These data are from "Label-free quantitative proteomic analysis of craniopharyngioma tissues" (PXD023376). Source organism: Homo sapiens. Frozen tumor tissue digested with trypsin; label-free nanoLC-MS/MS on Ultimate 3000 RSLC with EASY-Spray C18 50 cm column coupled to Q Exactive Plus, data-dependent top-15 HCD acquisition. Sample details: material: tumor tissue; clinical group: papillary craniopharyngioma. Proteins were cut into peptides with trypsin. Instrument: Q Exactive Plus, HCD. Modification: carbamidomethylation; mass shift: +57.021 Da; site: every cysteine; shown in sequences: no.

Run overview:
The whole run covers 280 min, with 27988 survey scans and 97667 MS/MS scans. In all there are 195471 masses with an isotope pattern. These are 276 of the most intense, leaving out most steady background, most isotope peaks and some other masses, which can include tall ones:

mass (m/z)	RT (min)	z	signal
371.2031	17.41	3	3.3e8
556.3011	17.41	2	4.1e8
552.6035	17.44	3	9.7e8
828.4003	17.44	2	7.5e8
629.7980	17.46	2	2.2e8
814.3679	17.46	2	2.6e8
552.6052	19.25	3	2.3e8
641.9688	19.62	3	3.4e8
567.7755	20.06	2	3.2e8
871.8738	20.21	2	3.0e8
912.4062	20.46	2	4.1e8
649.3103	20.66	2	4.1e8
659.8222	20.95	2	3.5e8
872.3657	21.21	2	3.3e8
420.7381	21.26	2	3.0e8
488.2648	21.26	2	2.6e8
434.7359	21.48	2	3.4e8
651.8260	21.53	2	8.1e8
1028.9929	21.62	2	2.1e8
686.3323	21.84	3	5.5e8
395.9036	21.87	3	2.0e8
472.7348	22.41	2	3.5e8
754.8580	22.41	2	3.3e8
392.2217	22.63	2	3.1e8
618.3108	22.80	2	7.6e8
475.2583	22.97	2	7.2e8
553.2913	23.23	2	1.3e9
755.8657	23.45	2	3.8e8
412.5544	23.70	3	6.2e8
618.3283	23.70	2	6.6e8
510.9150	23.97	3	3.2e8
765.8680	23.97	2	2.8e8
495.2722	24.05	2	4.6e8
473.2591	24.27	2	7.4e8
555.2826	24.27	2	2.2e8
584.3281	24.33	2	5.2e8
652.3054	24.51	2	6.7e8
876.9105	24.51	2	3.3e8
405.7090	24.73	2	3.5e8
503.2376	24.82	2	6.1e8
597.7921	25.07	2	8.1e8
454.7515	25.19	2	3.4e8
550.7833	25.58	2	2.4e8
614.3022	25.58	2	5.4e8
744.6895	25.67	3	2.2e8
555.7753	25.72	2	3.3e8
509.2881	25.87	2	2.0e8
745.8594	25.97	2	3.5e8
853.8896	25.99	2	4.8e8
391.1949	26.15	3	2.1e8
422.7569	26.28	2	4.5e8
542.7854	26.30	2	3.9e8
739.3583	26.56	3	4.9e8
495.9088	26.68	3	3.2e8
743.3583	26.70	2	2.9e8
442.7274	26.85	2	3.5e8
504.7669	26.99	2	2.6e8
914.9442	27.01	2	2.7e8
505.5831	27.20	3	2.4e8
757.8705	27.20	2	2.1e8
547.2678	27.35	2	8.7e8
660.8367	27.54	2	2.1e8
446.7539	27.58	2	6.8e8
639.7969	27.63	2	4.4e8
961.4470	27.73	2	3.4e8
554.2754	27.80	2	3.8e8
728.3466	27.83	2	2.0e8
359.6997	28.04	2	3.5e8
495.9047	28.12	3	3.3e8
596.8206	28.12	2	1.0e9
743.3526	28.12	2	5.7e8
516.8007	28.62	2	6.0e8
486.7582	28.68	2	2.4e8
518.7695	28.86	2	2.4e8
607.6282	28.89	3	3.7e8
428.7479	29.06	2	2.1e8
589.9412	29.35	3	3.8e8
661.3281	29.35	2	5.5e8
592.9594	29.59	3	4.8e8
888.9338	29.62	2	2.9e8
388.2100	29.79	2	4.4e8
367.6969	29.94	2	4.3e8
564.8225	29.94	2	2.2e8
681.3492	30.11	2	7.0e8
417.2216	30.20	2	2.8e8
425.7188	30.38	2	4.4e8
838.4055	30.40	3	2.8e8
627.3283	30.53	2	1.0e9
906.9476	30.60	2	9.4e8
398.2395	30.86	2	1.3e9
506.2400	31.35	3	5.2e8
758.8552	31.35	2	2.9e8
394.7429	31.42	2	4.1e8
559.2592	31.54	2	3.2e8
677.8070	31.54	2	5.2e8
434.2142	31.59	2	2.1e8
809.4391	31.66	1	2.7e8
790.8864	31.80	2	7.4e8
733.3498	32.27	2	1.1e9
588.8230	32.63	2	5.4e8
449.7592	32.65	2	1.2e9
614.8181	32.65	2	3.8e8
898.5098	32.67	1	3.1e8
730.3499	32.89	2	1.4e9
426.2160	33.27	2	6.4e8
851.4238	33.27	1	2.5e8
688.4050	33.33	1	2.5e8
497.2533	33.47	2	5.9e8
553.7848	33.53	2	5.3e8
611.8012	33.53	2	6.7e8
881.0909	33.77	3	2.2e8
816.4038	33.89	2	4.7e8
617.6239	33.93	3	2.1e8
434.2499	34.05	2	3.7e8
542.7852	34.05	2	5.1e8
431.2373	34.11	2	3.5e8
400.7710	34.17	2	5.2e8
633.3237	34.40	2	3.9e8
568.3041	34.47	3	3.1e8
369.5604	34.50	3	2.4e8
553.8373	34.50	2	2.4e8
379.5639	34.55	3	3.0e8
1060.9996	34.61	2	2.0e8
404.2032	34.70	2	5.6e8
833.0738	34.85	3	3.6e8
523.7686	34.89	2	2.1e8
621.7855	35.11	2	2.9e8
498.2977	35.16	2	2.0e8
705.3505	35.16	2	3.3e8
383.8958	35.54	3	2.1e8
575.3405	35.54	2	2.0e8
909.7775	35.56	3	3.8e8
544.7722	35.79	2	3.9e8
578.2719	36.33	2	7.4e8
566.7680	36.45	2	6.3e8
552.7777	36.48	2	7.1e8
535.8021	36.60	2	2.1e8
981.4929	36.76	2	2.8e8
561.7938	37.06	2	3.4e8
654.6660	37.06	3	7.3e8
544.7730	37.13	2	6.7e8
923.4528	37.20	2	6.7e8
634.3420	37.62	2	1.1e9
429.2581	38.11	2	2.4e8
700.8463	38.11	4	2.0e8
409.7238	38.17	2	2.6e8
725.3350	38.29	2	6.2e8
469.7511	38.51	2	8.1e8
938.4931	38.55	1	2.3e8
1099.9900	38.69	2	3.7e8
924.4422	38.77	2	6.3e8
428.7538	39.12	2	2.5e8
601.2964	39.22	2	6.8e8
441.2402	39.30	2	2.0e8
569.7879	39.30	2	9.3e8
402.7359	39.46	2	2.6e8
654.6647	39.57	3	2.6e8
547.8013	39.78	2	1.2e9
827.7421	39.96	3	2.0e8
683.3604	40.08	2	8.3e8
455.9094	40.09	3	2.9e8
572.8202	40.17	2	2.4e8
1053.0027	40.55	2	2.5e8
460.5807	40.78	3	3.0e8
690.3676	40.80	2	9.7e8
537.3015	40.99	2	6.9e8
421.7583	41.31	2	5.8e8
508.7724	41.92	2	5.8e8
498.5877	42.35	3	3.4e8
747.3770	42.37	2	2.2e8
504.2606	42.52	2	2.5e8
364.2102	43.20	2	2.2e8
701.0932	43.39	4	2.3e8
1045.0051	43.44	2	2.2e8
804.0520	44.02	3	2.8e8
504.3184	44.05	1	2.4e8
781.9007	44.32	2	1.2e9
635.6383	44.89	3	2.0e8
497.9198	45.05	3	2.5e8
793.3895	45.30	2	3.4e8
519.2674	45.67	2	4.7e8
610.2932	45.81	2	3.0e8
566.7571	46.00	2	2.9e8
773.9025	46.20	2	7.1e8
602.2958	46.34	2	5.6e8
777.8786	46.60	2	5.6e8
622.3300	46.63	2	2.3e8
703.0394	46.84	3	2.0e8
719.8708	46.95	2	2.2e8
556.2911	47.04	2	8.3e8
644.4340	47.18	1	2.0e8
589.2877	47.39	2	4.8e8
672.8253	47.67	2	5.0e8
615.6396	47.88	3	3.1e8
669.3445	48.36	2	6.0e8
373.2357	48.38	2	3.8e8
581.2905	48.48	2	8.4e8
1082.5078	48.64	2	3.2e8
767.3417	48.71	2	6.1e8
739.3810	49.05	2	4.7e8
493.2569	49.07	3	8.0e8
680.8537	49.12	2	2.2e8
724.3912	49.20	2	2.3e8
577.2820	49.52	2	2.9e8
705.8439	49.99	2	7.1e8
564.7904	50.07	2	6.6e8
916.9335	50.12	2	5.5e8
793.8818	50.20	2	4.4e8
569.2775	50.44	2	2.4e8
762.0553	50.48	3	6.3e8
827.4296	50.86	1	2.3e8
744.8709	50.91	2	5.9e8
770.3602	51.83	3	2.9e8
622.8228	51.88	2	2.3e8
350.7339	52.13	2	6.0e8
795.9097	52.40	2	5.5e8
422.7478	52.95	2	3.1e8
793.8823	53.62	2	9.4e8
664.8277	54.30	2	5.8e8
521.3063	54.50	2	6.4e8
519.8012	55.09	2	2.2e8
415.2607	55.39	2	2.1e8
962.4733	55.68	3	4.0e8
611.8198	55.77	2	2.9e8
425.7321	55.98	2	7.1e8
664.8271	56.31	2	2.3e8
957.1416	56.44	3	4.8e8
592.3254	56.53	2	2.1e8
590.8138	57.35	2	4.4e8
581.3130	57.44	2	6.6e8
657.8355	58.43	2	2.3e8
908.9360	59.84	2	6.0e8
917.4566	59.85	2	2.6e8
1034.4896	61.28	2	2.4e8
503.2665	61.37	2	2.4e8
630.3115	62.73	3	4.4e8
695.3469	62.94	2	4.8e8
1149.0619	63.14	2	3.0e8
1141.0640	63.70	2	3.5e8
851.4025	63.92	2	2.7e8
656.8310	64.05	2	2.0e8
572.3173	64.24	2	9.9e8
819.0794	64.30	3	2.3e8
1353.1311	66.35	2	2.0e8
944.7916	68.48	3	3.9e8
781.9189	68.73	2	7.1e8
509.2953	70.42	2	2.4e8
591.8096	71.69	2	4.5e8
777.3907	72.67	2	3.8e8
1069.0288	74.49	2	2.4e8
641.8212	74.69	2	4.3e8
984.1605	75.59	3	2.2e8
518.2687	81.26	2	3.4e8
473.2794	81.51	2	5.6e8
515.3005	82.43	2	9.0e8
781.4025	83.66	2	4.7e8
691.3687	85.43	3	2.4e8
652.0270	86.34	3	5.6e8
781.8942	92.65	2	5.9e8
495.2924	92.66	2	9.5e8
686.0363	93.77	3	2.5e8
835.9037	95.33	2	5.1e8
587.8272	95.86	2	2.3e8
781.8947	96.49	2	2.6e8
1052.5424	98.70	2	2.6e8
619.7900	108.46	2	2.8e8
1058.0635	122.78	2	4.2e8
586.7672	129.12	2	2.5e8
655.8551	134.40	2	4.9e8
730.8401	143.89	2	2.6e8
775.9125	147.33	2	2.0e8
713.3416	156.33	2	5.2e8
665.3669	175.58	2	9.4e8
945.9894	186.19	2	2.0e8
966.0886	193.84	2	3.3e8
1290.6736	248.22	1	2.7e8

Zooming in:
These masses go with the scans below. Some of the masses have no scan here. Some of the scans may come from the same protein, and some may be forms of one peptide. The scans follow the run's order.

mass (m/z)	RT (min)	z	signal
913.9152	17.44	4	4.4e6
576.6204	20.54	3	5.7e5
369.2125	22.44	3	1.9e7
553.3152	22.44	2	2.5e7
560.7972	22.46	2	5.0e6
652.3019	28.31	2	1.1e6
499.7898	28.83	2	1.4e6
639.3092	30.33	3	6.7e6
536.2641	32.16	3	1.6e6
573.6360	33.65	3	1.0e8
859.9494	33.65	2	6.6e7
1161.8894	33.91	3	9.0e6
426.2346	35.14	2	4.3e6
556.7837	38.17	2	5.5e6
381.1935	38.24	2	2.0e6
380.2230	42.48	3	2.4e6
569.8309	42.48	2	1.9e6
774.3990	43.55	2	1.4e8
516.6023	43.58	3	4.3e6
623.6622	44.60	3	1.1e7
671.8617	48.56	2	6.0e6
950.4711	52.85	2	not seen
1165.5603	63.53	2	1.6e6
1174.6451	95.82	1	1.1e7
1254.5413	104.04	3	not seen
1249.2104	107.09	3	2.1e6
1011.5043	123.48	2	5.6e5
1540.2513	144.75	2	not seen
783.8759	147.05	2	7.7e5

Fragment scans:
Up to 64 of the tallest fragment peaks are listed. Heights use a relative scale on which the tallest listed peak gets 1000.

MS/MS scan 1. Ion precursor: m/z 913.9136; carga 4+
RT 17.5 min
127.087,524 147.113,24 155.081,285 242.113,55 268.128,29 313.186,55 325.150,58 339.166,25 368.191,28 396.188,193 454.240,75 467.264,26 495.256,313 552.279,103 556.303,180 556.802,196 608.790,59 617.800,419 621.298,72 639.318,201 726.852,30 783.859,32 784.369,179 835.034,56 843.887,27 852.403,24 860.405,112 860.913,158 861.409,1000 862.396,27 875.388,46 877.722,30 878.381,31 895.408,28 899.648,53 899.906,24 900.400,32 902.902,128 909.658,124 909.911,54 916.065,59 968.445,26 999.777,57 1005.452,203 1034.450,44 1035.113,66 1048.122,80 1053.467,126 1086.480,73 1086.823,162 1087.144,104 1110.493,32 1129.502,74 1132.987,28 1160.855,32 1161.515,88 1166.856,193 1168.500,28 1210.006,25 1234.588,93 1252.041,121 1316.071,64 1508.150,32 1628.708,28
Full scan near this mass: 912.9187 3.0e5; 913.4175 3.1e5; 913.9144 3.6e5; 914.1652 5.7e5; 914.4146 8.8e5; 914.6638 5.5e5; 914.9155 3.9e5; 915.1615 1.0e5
Peak identities:
y1 +K 147.113
y4 +P[Oxidation]GH 454.240
y12 1234.588
y12²⁺ 617.800
y18²⁺ 902.902
y25²⁺ 1252.041
y25³⁺ 835.034
y27²⁺ +GA 1316.071
y27³⁺ 877.722
y32³⁺ 1034.450
y33³⁺ +G 1053.467
y34³⁺ +V 1086.480
y37³⁺ +P[Oxidation]GA 1166.856
b2 +GP 155.081
b3 +P[Oxidation] 268.128
b4 +G 325.150
b5 +A 396.188
b6 +V 495.256
b7 +G 552.279
b8 +S 639.318
b33³⁺ 1005.452
y12-H2O²⁺ 608.790
b8-H2O 621.298
a2 127.087
a5 368.191
a6 467.264
p-NH3⁴⁺ 909.658
int QP[Oxidation] 242.113
int PP[Oxidation]GA 339.166
p-NH3⁴⁺ 13C 909.911
y34³⁺ 13C 1086.823
First choice: GPP[Oxidation]GAVGSP[Oxidation]GVNGAP[Oxidation]GEAGRDGNP[Oxidation]GNDGPP[Oxidation]GRDGQP[Oxidation]GHK
Posterior probability: 0.35
Alternatives: anything else (0.65)
Protein: Collagen alpha-2(I) chain (COL1A2, P08123), if the peptide is right

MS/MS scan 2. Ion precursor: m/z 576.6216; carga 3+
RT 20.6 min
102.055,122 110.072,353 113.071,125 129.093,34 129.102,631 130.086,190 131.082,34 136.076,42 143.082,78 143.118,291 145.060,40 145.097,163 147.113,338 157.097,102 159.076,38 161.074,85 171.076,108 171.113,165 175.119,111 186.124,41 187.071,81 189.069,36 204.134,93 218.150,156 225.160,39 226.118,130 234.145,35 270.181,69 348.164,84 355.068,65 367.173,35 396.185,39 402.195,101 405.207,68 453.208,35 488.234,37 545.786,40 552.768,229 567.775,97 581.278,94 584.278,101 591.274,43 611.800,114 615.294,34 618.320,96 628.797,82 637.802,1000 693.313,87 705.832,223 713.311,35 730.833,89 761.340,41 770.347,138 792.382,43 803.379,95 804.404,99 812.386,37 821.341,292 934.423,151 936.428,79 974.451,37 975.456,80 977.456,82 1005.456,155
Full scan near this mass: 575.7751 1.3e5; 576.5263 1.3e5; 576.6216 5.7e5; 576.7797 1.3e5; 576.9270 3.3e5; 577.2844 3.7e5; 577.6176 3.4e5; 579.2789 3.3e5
Peak identities:
y1 +K 147.113
y2 +G 204.134
y5 +HQN[Deamidated] 584.278
y6 +E 713.311
y7 +V 812.386
b3 +TQH 367.173
b7 803.379
b7²⁺ 402.195
y1-H2O 129.102
y1-NH3 130.086
y2-H2O 186.124
immonium E 102.055
immonium H 110.072
First choice: TQHHVEALVEHQN[Deamidated]GK
Posterior probability: 0.95
Protein: Large ribosomal subunit protein uL18m (MRPL18, Q9H0U6)

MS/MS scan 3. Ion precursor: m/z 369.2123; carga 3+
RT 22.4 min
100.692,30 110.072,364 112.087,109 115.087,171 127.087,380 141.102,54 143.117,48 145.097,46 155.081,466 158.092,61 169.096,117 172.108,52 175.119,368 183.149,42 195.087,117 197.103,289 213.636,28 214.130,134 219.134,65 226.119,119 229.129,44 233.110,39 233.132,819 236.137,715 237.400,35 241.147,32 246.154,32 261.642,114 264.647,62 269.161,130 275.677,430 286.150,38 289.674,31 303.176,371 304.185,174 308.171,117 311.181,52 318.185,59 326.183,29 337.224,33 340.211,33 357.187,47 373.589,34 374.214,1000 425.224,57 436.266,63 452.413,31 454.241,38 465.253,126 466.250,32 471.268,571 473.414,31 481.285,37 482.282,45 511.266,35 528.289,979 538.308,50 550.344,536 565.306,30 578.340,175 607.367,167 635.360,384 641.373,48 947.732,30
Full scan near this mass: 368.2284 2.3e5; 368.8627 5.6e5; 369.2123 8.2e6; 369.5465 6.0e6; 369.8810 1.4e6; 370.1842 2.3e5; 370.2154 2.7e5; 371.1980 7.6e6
Peak identities:
y1 +R 175.119
y2 +A 246.154
y3 +G 303.176
y4 +A 374.214
y5 +P 471.268
y5²⁺ 236.137
y6 +G 528.289
y6²⁺ 264.647
y7 +I 641.373
b2 +GR 214.130
b3 +P 311.181
b5 +GP 465.253
b5²⁺ 233.132
b6 +I 578.340
b6²⁺ 289.674
b7 +G 635.360
b7²⁺ 318.185
y1-NH3 158.092
y2-NH3 229.129
y3-NH3 286.150
y4-NH3 357.187
y5-NH3 454.241
y6-NH3 511.266
b2-NH3 197.103
a6 550.344
a7 607.367
int PG-CO 127.087
int PA-CO 141.102
int PG 155.081
int PA 169.096
int GPA 226.119
immonium R-NH3 112.087
First choice: GRPGPIGPAGAR
Posterior probability: 0.99
Protein: Collagen alpha-2(I) chain (COL1A2, P08123)

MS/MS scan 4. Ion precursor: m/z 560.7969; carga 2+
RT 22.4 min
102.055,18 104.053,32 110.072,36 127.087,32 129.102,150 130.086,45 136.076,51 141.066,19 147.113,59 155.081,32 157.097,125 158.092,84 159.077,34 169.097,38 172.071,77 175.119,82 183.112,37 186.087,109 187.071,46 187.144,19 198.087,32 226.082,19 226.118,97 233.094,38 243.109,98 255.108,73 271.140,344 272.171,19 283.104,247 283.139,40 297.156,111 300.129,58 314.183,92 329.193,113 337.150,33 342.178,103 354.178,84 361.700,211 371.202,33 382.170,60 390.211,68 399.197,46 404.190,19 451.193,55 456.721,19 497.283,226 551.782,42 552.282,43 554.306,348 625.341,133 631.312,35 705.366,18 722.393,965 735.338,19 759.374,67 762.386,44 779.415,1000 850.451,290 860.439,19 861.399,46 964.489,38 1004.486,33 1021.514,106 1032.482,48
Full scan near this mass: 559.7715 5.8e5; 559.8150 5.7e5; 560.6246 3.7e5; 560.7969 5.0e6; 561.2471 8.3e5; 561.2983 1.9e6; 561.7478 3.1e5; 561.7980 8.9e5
Peak identities:
y1 +R 175.119
y2 +P 272.171
y3 +G 329.193
y5 +PA 497.283
y6 +G 554.306
y7 +A 625.341
y8 +P 722.393
y8²⁺ 361.700
y9 +G 779.415
y9²⁺ 390.211
y10 +A 850.451
y11 +N 964.489
y12 +G 1021.514
b2 +VG 157.097
b3 +N 271.140
b4 +A 342.178
b5 +G 399.197
y1-NH3 158.092
y8-NH3 705.366
y9-NH3 762.386
y12-NH3 1004.486
b5-NH3 382.170
a2 129.102
a4 314.183
a5 371.202
p-NH3²⁺ 552.282
int GP-CO 127.087
int GP 155.081
int PA 169.097
int GN 172.071
int NA 186.087
int AGP 226.118
int GNA 243.109
int GPAG 283.139
int AGPA 297.156
int GNAG 300.129
First choice: VGNAGPAGPAGPR
Posterior probability: 0.99
Protein: Collagen alpha-2(I) chain (COL1A2, P08123)

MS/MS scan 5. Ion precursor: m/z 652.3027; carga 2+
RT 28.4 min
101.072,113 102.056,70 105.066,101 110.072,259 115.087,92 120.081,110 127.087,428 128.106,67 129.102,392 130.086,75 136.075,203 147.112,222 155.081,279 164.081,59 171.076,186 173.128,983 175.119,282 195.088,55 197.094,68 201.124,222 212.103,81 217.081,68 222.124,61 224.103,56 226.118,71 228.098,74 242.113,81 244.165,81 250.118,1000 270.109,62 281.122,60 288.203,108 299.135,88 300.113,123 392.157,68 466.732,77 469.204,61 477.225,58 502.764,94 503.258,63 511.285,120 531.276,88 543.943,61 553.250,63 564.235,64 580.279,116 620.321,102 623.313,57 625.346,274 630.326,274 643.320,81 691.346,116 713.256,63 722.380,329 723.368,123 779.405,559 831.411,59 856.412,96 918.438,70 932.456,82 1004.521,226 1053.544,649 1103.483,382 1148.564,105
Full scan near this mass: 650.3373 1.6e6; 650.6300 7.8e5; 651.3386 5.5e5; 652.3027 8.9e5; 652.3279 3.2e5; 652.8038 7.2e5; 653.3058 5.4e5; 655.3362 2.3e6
Peak identities:
y1 +K 147.112
y5 625.346
y7 +AC 856.412
y9 +SC 1103.483
b2 +TV 201.124
y1-H2O 129.102
y1-NH3 130.086
a2 173.128
immonium H 110.072
First choice: TVSCACPHLMK
Posterior probability: 0.90
Protein: Prolow-density lipoprotein receptor-related protein 1 (LRP1, Q07954)

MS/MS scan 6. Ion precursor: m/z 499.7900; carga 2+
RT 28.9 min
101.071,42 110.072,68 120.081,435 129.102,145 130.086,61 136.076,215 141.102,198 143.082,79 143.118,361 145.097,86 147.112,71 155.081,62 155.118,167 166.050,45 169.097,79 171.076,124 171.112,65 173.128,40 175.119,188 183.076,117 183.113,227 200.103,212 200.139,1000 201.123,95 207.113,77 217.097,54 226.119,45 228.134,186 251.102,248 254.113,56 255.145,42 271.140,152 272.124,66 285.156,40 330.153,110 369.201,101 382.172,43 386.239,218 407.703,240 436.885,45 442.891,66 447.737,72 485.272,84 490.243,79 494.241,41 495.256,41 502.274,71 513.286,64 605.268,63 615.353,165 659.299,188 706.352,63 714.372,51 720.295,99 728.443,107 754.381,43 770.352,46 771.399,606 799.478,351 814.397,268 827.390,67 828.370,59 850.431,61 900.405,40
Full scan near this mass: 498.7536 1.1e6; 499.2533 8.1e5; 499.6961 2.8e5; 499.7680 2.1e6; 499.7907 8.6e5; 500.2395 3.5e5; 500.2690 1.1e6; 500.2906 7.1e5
Peak identities:
y1 +R 175.119
y4 +QQA 502.274
y5 +L 615.353
y6 +I 728.443
y7 +A 799.478
b2 +AQ 200.103
b3 +A 271.140
b2-NH3 183.076
b3-NH3 254.113
immonium Q 101.071
First choice: AQAILQQAR
Posterior probability: 0.99
Protein: Collagen alpha-1(V) chain (COL5A1, P20908) (or a close relative)

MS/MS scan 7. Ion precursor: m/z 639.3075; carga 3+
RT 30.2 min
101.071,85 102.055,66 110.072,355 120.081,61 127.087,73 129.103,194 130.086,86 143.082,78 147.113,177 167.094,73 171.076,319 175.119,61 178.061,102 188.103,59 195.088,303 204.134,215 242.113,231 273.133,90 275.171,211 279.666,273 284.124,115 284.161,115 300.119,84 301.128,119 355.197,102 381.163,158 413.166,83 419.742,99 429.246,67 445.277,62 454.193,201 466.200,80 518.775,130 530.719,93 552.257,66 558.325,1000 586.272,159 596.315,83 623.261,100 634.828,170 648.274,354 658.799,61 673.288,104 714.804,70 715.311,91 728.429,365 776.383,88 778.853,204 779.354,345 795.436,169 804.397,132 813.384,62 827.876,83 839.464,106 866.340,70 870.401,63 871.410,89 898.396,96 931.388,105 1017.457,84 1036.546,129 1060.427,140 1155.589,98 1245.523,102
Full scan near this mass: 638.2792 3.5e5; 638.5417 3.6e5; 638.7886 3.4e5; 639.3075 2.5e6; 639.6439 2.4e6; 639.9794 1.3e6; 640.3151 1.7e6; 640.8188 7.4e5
Peak identities:
y1 +K 147.113
y2 +G 204.134
y3 +A 275.171
y5 +GL 445.277
y6 +P[Oxidation] 558.325
y6²⁺ 279.666
y8 +GL 728.429
y12 1155.589
y13²⁺ +P[Oxidation] 634.828
y16²⁺ +P[Oxidation]P[Oxidation]G 776.383
b2 +GH 195.088
b7 648.274
b8²⁺ +P[Oxidation] 381.163
b10 +P[Oxidation]G 931.388
b10²⁺ 466.200
b11 +E 1060.427
b11²⁺ 530.719
b13 +QG 1245.523
b13²⁺ 623.261
y1-H2O 129.103
y1-NH3 130.086
y9-NH3 839.464
a2 167.094
int P[Oxidation]G-CO 143.082
int P[Oxidation]G 171.076
int P[Oxidation]GP[Oxidation] 284.124
int GLP[Oxidation] 284.161
int P[Oxidation]GE 300.119
int P[Oxidation]GLA 355.197
int P[Oxidation]P[Oxidation]GE 413.166
int P[Oxidation]GP[Oxidation]P[Oxidation]G 454.193
immonium Q 101.071
immonium E 102.055
immonium H 110.072
First choice: GHP[Oxidation]GP[Oxidation]P[Oxidation]GP[Oxidation]P[Oxidation]GEQGLP[Oxidation]GLAGK
Posterior probability: 0.75
Alternatives: anything else (0.25)
Protein: Collagen alpha-1(V) chain (COL5A1, P20908), if the peptide is right

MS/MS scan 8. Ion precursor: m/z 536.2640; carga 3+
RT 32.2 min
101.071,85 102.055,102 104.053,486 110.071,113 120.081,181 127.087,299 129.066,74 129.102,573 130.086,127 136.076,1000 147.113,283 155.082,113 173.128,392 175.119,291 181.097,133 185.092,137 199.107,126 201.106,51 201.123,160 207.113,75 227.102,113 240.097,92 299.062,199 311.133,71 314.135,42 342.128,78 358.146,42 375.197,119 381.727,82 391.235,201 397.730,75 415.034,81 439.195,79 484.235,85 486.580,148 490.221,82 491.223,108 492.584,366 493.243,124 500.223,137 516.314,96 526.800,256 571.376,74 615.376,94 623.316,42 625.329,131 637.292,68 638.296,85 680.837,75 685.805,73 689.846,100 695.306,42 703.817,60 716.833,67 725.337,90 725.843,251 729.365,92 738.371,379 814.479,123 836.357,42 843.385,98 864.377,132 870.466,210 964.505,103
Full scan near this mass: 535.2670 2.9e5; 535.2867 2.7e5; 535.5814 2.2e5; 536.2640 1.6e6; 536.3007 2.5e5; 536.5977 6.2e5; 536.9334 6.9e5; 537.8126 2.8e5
Peak identities:
y1 +K 147.113
y3 +PF 391.235
y6²⁺ +DKK 381.727
y8 +SD 964.505
y11²⁺ +DGL 625.329
y12²⁺ +E 689.846
y13²⁺ +P 738.371
y13³⁺ 492.584
b3 +MPE 358.146
y1-H2O 129.102
y1-NH3 130.086
y12-H2O²⁺ 680.837
y13-H2O²⁺ 729.365
a2 201.106
int PED 342.128
immonium E 102.055
immonium M 104.053
immonium F 120.081
First choice: MPEDGLSDDKKPFK
Posterior probability: 0.99
Protein: Caldesmon (CALD1, Q05682)

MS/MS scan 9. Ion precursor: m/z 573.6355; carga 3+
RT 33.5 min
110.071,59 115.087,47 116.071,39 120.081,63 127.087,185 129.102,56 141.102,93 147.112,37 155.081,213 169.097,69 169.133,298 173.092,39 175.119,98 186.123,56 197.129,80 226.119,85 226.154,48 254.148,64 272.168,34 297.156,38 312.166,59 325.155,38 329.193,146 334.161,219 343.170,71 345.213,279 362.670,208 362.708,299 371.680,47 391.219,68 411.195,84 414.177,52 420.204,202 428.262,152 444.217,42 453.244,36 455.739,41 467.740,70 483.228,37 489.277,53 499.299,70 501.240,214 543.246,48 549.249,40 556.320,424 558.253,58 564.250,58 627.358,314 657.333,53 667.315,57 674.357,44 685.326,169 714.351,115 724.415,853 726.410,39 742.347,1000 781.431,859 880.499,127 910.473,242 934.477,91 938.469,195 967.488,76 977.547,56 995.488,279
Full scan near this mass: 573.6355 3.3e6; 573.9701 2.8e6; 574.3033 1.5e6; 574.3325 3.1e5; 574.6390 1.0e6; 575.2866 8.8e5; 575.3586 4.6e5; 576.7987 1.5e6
Peak identities:
y1 +R 175.119
y3 +GP 329.193
y4 +V 428.262
y5 +A 499.299
y6 +G 556.320
y7 +A 627.358
y8 +P 724.415
y8²⁺ 362.708
y9 +G 781.431
y9²⁺ 391.219
y10 +V 880.499
y11 +P 977.547
y11²⁺ 489.277
b3 +RGE 343.170
b4 +T 444.217
b5 +G 501.240
b7 +PS 685.326
b8 +G 742.347
b8²⁺ 371.680
b9²⁺ +P 420.204
b10 +V 938.469
b11 +G 995.488
y3-NH3 312.166
b5-H2O 483.228
b7-H2O 667.315
b7-H2O²⁺ 334.161
b8-H2O²⁺ 362.670
b9-H2O²⁺ 411.195
a7 657.333
a8 714.351
a10 910.473
a11 967.488
int GP-CO 127.087
int PA-CO 141.102
int GP 155.081
int PA 169.097
int PV-CO 169.133
int PV 197.129
int GPA 226.119
int GPV 254.148
int PAGA 297.156
int PAGAVG 453.244
First choice: RGETGPSGPVGPAGAVGPR
Posterior probability: 0.99
Protein: Collagen alpha-2(I) chain (COL1A2, P08123)

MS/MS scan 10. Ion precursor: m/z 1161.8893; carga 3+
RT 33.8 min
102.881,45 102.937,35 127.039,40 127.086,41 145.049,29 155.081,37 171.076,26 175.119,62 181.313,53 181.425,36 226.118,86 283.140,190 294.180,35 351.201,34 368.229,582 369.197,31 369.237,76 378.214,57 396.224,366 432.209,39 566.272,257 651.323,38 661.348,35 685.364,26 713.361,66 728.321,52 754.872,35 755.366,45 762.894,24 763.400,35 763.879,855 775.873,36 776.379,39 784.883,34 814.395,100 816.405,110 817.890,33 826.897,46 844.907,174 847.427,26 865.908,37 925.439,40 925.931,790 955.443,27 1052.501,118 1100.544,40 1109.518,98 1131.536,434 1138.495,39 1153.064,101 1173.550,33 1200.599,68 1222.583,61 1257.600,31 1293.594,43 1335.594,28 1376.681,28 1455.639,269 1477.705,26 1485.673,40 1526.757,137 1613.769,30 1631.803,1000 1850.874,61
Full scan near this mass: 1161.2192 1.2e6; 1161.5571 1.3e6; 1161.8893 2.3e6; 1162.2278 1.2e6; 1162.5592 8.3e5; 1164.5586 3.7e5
Peak identities: no ion series assigned
First choice: no peptide assigned

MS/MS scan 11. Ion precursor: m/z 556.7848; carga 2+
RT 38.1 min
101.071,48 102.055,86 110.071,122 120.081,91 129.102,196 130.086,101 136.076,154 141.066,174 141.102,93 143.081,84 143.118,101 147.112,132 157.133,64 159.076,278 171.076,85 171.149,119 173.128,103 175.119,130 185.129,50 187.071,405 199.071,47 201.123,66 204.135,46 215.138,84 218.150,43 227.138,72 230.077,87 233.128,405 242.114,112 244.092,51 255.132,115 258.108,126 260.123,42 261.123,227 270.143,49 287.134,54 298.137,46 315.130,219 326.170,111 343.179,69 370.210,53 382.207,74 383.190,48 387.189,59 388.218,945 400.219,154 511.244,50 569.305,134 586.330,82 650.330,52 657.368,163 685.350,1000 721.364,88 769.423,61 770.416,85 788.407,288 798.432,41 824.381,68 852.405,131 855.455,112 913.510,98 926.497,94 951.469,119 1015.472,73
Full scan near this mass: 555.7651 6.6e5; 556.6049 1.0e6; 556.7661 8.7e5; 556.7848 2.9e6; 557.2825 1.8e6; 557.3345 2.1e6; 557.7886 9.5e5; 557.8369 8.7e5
Peak identities:
y7 685.350
y7²⁺ 343.179
y8 +L 798.432
y9 +G 855.455
y10 +A 926.497
b2 +GE 187.071
b3 +A 258.108
b4 +G 315.130
y1-H2O 102.055
y6-NH3²⁺ 270.143
a2 159.076
a4 287.134
First choice: GEAGLEGPPGKT
Posterior probability: 0.50
Alternatives: anything else (0.50)
Protein: Collagen alpha-1(V) chain (COL5A1, P20908), if the peptide is right

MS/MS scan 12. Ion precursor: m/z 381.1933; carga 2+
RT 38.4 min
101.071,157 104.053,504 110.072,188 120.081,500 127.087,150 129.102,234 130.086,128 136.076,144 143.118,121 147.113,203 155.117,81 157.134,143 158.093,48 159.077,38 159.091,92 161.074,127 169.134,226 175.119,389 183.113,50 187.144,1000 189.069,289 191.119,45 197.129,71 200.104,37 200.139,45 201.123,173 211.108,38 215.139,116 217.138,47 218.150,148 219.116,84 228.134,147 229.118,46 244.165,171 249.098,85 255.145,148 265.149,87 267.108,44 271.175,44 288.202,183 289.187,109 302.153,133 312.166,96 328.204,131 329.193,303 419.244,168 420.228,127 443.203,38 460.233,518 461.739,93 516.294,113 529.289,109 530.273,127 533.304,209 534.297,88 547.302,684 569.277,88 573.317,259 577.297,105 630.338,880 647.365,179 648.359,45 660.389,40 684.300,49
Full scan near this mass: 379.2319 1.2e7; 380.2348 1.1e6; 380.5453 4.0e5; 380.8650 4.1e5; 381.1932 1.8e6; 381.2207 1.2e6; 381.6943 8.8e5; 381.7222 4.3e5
Peak identities:
y1 +R 175.119
y3 +GP 329.193
y4 +M 460.233
y5 +L 573.317
y6 +G 630.338
b2 +MG 189.069
b3 +L 302.153
y1-NH3 158.093
y2-NH3 255.145
y3-NH3 312.166
y4-NH3 443.203
a2 161.074
immonium M 104.053
First choice: MGLMGPR
Posterior probability: 0.98
Protein: Collagen alpha-2(I) chain (COL1A2, P08123)

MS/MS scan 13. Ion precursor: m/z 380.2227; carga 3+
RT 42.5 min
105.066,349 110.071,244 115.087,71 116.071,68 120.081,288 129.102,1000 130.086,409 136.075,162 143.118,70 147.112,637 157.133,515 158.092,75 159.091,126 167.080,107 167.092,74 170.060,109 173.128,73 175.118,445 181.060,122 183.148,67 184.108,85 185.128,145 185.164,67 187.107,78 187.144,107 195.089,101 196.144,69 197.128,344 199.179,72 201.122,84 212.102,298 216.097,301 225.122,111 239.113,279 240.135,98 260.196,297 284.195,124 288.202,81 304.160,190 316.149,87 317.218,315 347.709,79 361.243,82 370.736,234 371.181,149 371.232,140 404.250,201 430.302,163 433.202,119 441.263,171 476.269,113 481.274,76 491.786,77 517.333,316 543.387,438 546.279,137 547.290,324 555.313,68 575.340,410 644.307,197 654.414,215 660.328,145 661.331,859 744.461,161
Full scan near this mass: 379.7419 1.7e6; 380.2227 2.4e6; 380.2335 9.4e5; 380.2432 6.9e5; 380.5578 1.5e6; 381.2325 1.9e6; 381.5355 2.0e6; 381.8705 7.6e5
Peak identities:
y1 +K 147.112
y2 +L 260.196
y3 +G 317.218
y4 +S 404.250
y5 +I 517.333
y7 +LN 744.461
y8²⁺ +H 441.263
y9²⁺ +T 491.786
y1-NH3 130.086
b3-H2O 240.135
a2 129.102
immonium H 110.071
First choice: GVTHLNISGLK
Posterior probability: 0.99
Protein: Prolow-density lipoprotein receptor-related protein 1 (LRP1, Q07954)

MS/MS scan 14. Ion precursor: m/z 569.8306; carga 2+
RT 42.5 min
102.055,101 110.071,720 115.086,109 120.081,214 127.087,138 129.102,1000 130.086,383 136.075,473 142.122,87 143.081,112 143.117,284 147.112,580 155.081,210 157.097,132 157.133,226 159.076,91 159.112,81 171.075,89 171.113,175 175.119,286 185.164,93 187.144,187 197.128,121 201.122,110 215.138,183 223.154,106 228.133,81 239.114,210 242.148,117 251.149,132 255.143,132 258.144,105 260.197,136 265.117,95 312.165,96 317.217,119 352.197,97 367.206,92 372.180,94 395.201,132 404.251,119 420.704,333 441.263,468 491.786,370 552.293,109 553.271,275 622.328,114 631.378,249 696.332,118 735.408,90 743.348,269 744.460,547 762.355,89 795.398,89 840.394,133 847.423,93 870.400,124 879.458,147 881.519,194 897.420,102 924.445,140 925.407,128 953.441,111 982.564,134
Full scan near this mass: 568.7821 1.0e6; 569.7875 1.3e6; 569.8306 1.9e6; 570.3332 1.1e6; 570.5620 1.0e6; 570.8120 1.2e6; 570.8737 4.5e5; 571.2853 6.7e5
Same neutral mass as scan 13, at another charge and at about the same time. Shared peaks include scan 13's y1, y2, y3, y4, y7, y8²⁺ and y9²⁺.
Peak identities:
y1 +K 147.112
y2 +L 260.197
y3 +G 317.217
y4 +S 404.251
y6 +NI 631.378
y7 +L 744.460
y8 +H 881.519
y8²⁺ 441.263
y9 +T 982.564
y9²⁺ 491.786
b2 +GV 157.097
b3 +T 258.144
b4 +H 395.201
b6 +LN 622.328
b7 +I 735.408
b9 +SG 879.458
y1-NH3 130.086
a2 129.102
a4 367.206
int GL-CO 143.117
int GL 171.113
int VT 201.122
int HL-CO 223.154
int LN 228.133
int TH 239.114
int HL 251.149
int THL 352.197
immonium H 110.071
First choice: GVTHLNISGLK
Posterior probability: 0.99
Protein: Prolow-density lipoprotein receptor-related protein 1 (LRP1, Q07954)

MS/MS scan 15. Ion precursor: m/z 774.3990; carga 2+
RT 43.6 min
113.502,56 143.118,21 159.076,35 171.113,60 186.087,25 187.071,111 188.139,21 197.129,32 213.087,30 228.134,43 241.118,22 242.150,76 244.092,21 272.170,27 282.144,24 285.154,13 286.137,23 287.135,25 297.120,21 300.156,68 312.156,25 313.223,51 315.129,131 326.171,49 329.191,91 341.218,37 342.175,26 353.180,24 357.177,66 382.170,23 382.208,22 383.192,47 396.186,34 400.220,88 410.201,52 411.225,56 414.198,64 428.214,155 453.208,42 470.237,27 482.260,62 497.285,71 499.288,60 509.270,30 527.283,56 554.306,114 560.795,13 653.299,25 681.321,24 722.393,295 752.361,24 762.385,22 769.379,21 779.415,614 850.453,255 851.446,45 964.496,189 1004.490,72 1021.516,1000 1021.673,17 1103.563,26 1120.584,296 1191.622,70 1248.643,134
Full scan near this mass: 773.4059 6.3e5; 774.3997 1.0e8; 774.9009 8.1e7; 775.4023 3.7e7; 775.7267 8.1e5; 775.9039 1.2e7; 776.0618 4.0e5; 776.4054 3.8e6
Compared with scan 4, this peptide measures about 427.20 Da heavier. The peaks in common include scan 4's y3, y5, y6, y8, y9, y10, y11 and y12. Moved by the same mass: scan 4's b4 to 769.379 (b9 here).
Peak identities:
y2 +PR 272.170
y3 +G 329.191
y5 +PA 497.285
y6 +G 554.306
y8 +PA 722.393
y9 +G 779.415
y10 +A 850.453
y11 +N 964.496
y12 +G 1021.516
y13 +V 1120.584
y13²⁺ 560.795
y14 +A 1191.622
y15 +G 1248.643
b2 +GE 187.071
b3 +I 300.156
b4 +G 357.177
b5 +A 428.214
b6 +V 527.283
b9 +GNA 769.379
y9-NH3 762.385
y12-NH3 1004.490
y13-NH3 1103.563
b3-H2O 282.144
b5-H2O 410.201
b6-H2O 509.270
b8-NH3 681.321
b9-NH3 752.361
a2 159.076
a5 400.220
a6 499.288
int IG-CO 143.118
int IG 171.113
int NA 186.087
int GAV 228.134
int IGA 242.150
int GAVG 285.154
int IGAV 341.218
int AVGN 342.175
First choice: GEIGAVGNAGPAGPAGPR
Posterior probability: 0.99
Protein: Collagen alpha-2(I) chain (COL1A2, P08123)

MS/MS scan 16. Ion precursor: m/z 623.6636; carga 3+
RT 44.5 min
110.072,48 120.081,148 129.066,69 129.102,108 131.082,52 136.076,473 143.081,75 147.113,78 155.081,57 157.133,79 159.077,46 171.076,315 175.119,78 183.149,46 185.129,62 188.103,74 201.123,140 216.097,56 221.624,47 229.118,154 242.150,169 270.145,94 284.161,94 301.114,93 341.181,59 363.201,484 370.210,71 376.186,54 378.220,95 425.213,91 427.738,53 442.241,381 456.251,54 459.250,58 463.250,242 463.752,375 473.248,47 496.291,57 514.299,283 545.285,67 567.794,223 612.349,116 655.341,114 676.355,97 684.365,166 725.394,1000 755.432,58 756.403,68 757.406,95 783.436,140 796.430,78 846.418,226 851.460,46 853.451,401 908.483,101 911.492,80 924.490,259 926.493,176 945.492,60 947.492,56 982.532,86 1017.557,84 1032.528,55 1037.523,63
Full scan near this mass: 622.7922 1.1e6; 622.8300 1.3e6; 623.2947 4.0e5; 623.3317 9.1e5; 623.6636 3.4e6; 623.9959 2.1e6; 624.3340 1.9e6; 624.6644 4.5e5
Peak identities:
y1 +K 147.113
y6²⁺ 370.210
y7 +G 796.430
y8 +Q 924.490
b4 456.251
b9 945.492
b9²⁺ 473.248
y1-H2O 129.102
immonium H 110.072
immonium F 120.081
First choice: TPTRPHPTGQGSKMFVK
Posterior probability: 0.45
Alternatives: anything else (0.55)
Protein: Sarcoplasmic/endoplasmic reticulum calcium ATPase 3 (ATP2A3, Q93084), if the peptide is right

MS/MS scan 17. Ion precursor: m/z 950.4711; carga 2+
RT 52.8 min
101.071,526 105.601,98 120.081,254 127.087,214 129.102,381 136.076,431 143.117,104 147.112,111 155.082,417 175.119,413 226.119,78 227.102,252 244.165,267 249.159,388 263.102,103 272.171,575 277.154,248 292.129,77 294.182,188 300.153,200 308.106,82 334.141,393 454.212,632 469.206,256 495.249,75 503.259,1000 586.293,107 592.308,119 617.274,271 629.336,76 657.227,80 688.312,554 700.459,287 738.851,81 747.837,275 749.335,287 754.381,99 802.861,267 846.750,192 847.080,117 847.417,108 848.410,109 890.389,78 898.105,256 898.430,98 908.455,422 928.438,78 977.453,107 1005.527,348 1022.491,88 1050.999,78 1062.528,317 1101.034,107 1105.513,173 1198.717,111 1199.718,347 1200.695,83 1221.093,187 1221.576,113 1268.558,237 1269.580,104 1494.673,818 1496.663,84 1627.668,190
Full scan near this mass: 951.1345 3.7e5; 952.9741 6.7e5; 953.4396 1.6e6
Peak identities:
y1 +K 147.112
y2 +P 244.165
b2 +GP 155.082
b6 503.259
b9 +GPP 754.381
y1-H2O 129.102
a2 127.087
immonium Q 101.071
First choice: GPPGPPGPPGVTGMDGQPGPK via the M+3 peak
Posterior probability: 0.35
Alternatives: anything else (0.65)
Protein: Collagen alpha-1(V) chain (COL5A1, P20908), if the peptide is right

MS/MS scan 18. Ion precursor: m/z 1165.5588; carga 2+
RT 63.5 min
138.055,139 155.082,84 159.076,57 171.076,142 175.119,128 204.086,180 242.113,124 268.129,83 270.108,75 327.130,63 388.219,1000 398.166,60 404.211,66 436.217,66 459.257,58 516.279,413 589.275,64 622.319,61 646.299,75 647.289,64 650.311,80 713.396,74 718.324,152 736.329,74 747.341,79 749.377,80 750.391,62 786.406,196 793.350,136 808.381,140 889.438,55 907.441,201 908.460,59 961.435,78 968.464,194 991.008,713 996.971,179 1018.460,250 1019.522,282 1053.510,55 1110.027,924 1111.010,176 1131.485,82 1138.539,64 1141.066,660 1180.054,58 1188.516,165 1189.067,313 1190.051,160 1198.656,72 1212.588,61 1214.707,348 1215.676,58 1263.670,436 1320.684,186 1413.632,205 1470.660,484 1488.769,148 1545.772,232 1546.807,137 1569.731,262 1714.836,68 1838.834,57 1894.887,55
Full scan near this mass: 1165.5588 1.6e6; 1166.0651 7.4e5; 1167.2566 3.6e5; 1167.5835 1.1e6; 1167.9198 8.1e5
Peak identities:
y1 +R 175.119
y5 589.275
y6 +G 646.299
y7 +T 747.341
y12 1188.516
y14 +PQ 1413.632
y15 +G 1470.660
y16 +V 1569.731
b2 +TG 159.076
First choice: TGPPGPPGVVGPQGPTGETGPMGER via the M+1 peak
Posterior probability: 0.90
Protein: Collagen alpha-1(V) chain (COL5A1, P20908)

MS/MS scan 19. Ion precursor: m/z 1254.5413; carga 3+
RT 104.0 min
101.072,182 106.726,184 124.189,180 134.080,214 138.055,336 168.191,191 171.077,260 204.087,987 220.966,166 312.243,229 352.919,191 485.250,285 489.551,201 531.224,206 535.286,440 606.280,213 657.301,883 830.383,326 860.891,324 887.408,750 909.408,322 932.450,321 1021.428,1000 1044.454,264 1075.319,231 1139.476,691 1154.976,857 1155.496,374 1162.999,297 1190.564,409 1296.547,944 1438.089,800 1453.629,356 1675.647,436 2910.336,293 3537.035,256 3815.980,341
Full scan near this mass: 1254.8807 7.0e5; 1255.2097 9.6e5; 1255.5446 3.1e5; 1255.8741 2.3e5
Peak identities:
y3 +FYR 485.250
y5 +GD 657.301
y9 1139.476
y15 1675.647
y19²⁺ 1021.428
y22²⁺ +PP[Oxidation]G 1154.976
y25²⁺ +P[Oxidation]P[Oxidation]G 1296.547
y28²⁺ +P[Oxidation]P[Oxidation]G 1438.089
b9 830.383
b10 +G 887.408
b16 1453.629
b19²⁺ +PP[Oxidation]G 860.891
b20²⁺ +P 909.408
int GP[Oxidation] 171.077
First choice: GPQGHQGPAGP[Oxidation]P[Oxidation]GP[Oxidation]P[Oxidation]GPP[Oxidation]GPP[Oxidation]GVSGGGYDFGYDGDFYR
Posterior probability: 0.35
Alternatives: anything else (0.65)
Protein: Collagen alpha-2(I) chain (COL1A2, P08123), if the peptide is right

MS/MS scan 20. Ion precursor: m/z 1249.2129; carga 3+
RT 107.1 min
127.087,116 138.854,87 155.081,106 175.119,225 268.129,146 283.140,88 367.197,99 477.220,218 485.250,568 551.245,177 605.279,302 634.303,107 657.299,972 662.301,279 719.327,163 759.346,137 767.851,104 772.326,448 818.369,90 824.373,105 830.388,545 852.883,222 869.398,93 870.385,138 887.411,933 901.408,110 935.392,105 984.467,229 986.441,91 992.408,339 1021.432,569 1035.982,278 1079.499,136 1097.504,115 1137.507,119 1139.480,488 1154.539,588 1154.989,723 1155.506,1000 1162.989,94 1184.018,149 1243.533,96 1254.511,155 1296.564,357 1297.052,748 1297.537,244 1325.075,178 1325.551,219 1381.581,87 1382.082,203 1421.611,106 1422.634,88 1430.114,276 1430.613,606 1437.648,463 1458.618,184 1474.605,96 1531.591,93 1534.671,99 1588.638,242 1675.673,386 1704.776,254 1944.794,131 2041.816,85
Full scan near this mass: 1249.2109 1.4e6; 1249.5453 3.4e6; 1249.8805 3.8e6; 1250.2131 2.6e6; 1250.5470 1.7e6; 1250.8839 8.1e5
Peak identities:
y1 +R 175.119
y3 +FY 485.250
y5 +GD 657.299
y6 +D 772.326
y7 +Y 935.392
y8 +G 992.408
y9 +F 1139.480
y10 +D 1254.511
y12 +GY 1474.605
y13 +G 1531.591
y14 +G 1588.638
y15 +S 1675.673
y18 +P[Oxidation]GV 1944.794
y19 +P 2041.816
y19²⁺ 1021.432
y22²⁺ +PP[Oxidation]G 1154.989
y25²⁺ +P[Oxidation]P[Oxidation]G 1296.564
y26²⁺ +G 1325.075
y27²⁺ +P[Oxidation] 1381.581
y28²⁺ +P 1430.114
y29²⁺ +G 1458.618
b2 +GP 155.081
b3 +Q 283.140
b5 +GH 477.220
b6 +Q 605.279
b7 +G 662.301
b8 +P 759.346
b9 +A 830.388
b10 +G 887.411
b11 +P 984.467
b12 +P[Oxidation] 1097.504
b13 +G 1154.539
b14²⁺ +P[Oxidation] 634.303
b16 +P[Oxidation]G 1437.648
b16²⁺ 719.327
b17²⁺ +P 767.851
b18²⁺ +P[Oxidation] 824.373
b19 +G 1704.776
b19²⁺ 852.883
b20²⁺ +P 901.408
b22²⁺ +P[Oxidation]G 986.441
b23²⁺ +V 1035.982
b24²⁺ +S 1079.499
y28-NH3²⁺ 1421.611
b10-H2O 869.398
b10-NH3 870.385
b13-NH3 1137.507
a2 127.087
p-NH3³⁺ 1243.533
int GPP[Oxidation] 268.129
int PP[Oxidation]GV 367.197
int PP[Oxidation]GP[Oxidation]P[Oxidation]G 551.245
y27²⁺ 13C 1382.082
y28²⁺ 13C 1430.613
First choice: GPQGHQGPAGPP[Oxidation]GP[Oxidation]P[Oxidation]GPP[Oxidation]GPP[Oxidation]GVSGGGYDFGYDGDFYR
Posterior probability: 0.70
Alternatives: anything else (0.30)
Protein: Collagen alpha-2(I) chain (COL1A2, P08123), if the peptide is right

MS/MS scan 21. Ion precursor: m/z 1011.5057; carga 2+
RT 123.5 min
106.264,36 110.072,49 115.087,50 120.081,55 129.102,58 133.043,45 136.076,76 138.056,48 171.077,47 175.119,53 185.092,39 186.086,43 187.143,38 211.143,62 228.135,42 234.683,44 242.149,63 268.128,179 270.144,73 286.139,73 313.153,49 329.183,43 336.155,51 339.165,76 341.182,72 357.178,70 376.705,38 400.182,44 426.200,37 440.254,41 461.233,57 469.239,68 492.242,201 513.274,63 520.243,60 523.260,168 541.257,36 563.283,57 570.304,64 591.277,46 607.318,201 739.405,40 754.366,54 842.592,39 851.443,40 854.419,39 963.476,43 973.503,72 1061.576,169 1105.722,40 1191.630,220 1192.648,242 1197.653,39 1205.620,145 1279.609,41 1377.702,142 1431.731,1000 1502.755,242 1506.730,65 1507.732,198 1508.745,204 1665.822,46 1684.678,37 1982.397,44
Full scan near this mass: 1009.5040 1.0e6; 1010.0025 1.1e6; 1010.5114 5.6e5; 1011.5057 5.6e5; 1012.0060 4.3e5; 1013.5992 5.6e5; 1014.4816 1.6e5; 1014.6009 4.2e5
Peak identities:
y1 +R 175.119
y5 607.318
y7 +LM 851.443
y9 +PI 1061.576
y11 +GS 1205.620
y13 +PE 1431.731
y14 +A 1502.755
y15 +Y 1665.822
b2 +PS 185.092
b3 +T 286.139
b4 +A 357.178
b5 +Y 520.243
b6 +A 591.277
b3-H2O 268.128
b4-H2O 339.165
a4 329.183
a5 492.242
a6 563.283
int PI 211.143
int TAY 336.155
immonium Y 136.076
First choice: PSTAYAPEGSPILMPAYTR
Posterior probability: 0.99
Protein: Oxaloacetate tautomerase FAHD1, mitochondrial (FAHD1, Q6P587)

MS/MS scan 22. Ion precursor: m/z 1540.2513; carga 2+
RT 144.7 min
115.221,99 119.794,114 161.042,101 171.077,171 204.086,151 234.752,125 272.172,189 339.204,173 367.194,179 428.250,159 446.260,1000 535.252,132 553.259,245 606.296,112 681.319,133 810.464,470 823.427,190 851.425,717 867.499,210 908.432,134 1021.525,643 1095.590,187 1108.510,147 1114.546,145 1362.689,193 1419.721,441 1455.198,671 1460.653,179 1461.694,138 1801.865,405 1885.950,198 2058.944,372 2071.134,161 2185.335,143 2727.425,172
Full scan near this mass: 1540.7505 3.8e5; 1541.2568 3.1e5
Peak identities:
y8 810.464
y9 +G 867.499
y11 +PM 1095.590
y14 +P[Oxidation]PG 1362.689
y15 +G 1419.721
y19 1801.865
y22 +P[Oxidation]GS 2058.944
y31²⁺ 1455.198
b9 851.425
b10 +G 908.432
b11 +L 1021.525
a9 823.427
int P[Oxidation]G 171.077
int P[Oxidation]GPV 367.194
int P[Oxidation]GPVGE 553.259
First choice: GIP[Oxidation]GPVGEQGLP[Oxidation]GSP[Oxidation]GPDGP[Oxidation]PGPMGPP[Oxidation]GLP[Oxidation]GLK
Posterior probability: 0.20
Alternatives: GIP[Oxidation]GPVGEQGLP[Oxidation]GSP[Oxidation]GPDGPP[Oxidation]GPMGP[Oxidation]P[Oxidation]GLPGLK (0.20); anything else (0.60)
The doubt is over which residue is modified.
Protein: Collagen alpha-1(V) chain (COL5A1, P20908), if the peptide is right

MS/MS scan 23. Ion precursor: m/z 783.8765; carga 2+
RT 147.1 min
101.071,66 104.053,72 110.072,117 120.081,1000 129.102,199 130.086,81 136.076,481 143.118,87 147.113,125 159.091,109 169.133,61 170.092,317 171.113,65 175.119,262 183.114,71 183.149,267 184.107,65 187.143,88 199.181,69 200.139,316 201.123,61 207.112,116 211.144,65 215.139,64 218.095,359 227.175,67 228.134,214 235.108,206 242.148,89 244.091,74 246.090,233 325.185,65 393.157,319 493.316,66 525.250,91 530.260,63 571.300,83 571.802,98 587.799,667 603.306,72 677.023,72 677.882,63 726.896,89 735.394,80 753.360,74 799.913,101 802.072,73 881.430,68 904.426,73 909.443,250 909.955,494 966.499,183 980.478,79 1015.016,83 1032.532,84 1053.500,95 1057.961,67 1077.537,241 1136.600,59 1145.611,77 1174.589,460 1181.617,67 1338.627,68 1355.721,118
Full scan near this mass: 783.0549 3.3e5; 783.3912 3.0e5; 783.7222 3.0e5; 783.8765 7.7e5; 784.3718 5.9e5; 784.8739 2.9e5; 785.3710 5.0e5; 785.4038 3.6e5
Peak identities:
y1 +K 147.113
y4 +ACF 525.250
y6 +VE 753.360
y8 +NL 980.478
y9 +P 1077.537
y10 +P 1174.589
y10²⁺ 587.799
b2 +NM 246.090
b3 +F 393.157
y1-H2O 129.102
y1-NH3 130.086
a2 218.095
int PNL 325.185
immonium M 104.053
immonium F 120.081
First choice: NMFPPNLVEACFK
Posterior probability: 0.99
Protein: Excitatory amino acid transporter 1 (SLC1A3, P43003) (or a close relative)

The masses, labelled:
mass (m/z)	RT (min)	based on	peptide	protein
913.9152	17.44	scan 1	GPP[Oxidation]GAVGSP[Oxidation]GVNGAP[Oxidation]GEAGRDGNP[Oxidation]GNDGPP[Oxidation]GRDGQP[Oxidation]GHK (only a guess)	COL1A2, if the peptide is right
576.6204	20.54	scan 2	TQHHVEALVEHQN[Deamidated]GK	MRPL18
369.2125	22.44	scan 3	GRPGPIGPAGAR	COL1A2
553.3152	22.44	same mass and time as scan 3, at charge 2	GRPGPIGPAGAR	COL1A2
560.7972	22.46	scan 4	VGNAGPAGPAGPR	COL1A2
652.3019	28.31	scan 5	TVSCACPHLMK	LRP1
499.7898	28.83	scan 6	AQAILQQAR	COL5A1 (or a close relative)
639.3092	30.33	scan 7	GHP[Oxidation]GP[Oxidation]P[Oxidation]GP[Oxidation]P[Oxidation]GEQGLP[Oxidation]GLAGK (uncertain)	COL5A1, if the peptide is right
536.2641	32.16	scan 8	MPEDGLSDDKKPFK	CALD1
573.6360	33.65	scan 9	RGETGPSGPVGPAGAVGPR	COL1A2
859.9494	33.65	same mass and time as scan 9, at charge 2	RGETGPSGPVGPAGAVGPR	COL1A2
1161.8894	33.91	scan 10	unassigned	-
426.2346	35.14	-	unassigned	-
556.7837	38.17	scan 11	GEAGLEGPPGKT (uncertain)	COL5A1, if the peptide is right
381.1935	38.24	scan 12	MGLMGPR	COL1A2
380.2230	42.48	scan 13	GVTHLNISGLK	LRP1
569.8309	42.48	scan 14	GVTHLNISGLK	LRP1
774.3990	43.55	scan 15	GEIGAVGNAGPAGPAGPR	COL1A2
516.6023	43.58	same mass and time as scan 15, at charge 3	GEIGAVGNAGPAGPAGPR	COL1A2
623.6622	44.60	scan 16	TPTRPHPTGQGSKMFVK (only a guess)	ATP2A3, if the peptide is right
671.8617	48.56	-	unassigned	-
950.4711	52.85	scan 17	GPPGPPGPPGVTGMDGQPGPK via the M+3 peak (only a guess)	COL5A1, if the peptide is right
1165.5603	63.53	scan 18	TGPPGPPGVVGPQGPTGETGPMGER via the M+1 peak	COL5A1
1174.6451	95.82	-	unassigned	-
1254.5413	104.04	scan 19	GPQGHQGPAGP[Oxidation]P[Oxidation]GP[Oxidation]P[Oxidation]GPP[Oxidation]GPP[Oxidation]GVSGGGYDFGYDGDFYR (only a guess)	COL1A2, if the peptide is right
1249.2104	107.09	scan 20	GPQGHQGPAGPP[Oxidation]GP[Oxidation]P[Oxidation]GPP[Oxidation]GPP[Oxidation]GVSGGGYDFGYDGDFYR (uncertain)	COL1A2, if the peptide is right
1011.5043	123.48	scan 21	PSTAYAPEGSPILMPAYTR	FAHD1
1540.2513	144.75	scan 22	GIP[Oxidation]GPVGEQGLP[Oxidation]GSP[Oxidation]GPDGP[Oxidation]PGPMGPP[Oxidation]GLP[Oxidation]GLK (only a guess)	COL5A1, if the peptide is right
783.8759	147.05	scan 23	NMFPPNLVEACFK	SLC1A3 (or a close relative)

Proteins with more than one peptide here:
- Scans 3, 4, 9, 12 and 15: 5 peptides of Collagen alpha-2(I) chain (COL1A2, P08123). These scans cover residues 93-99, 265-282, 475-486 and 978-996 of its 1366 residues. Scans 1, 19 and 20 may belong here too.
- Scans 5, 13 and 14: 2 peptides of Prolow-density lipoprotein receptor-related protein 1 (LRP1, Q07954). These scans cover residues 1560-1570 and 3948-3958 of its 4544 residues.
- Scans 6 and 18: 2 peptides of Collagen alpha-1(V) chain (COL5A1, P20908). These scans cover residues 546-554 and 990-1014 of its 1838 residues. 1 of the peptides could also come from a close relative. Scans 7, 11, 17 and 22 may belong here too.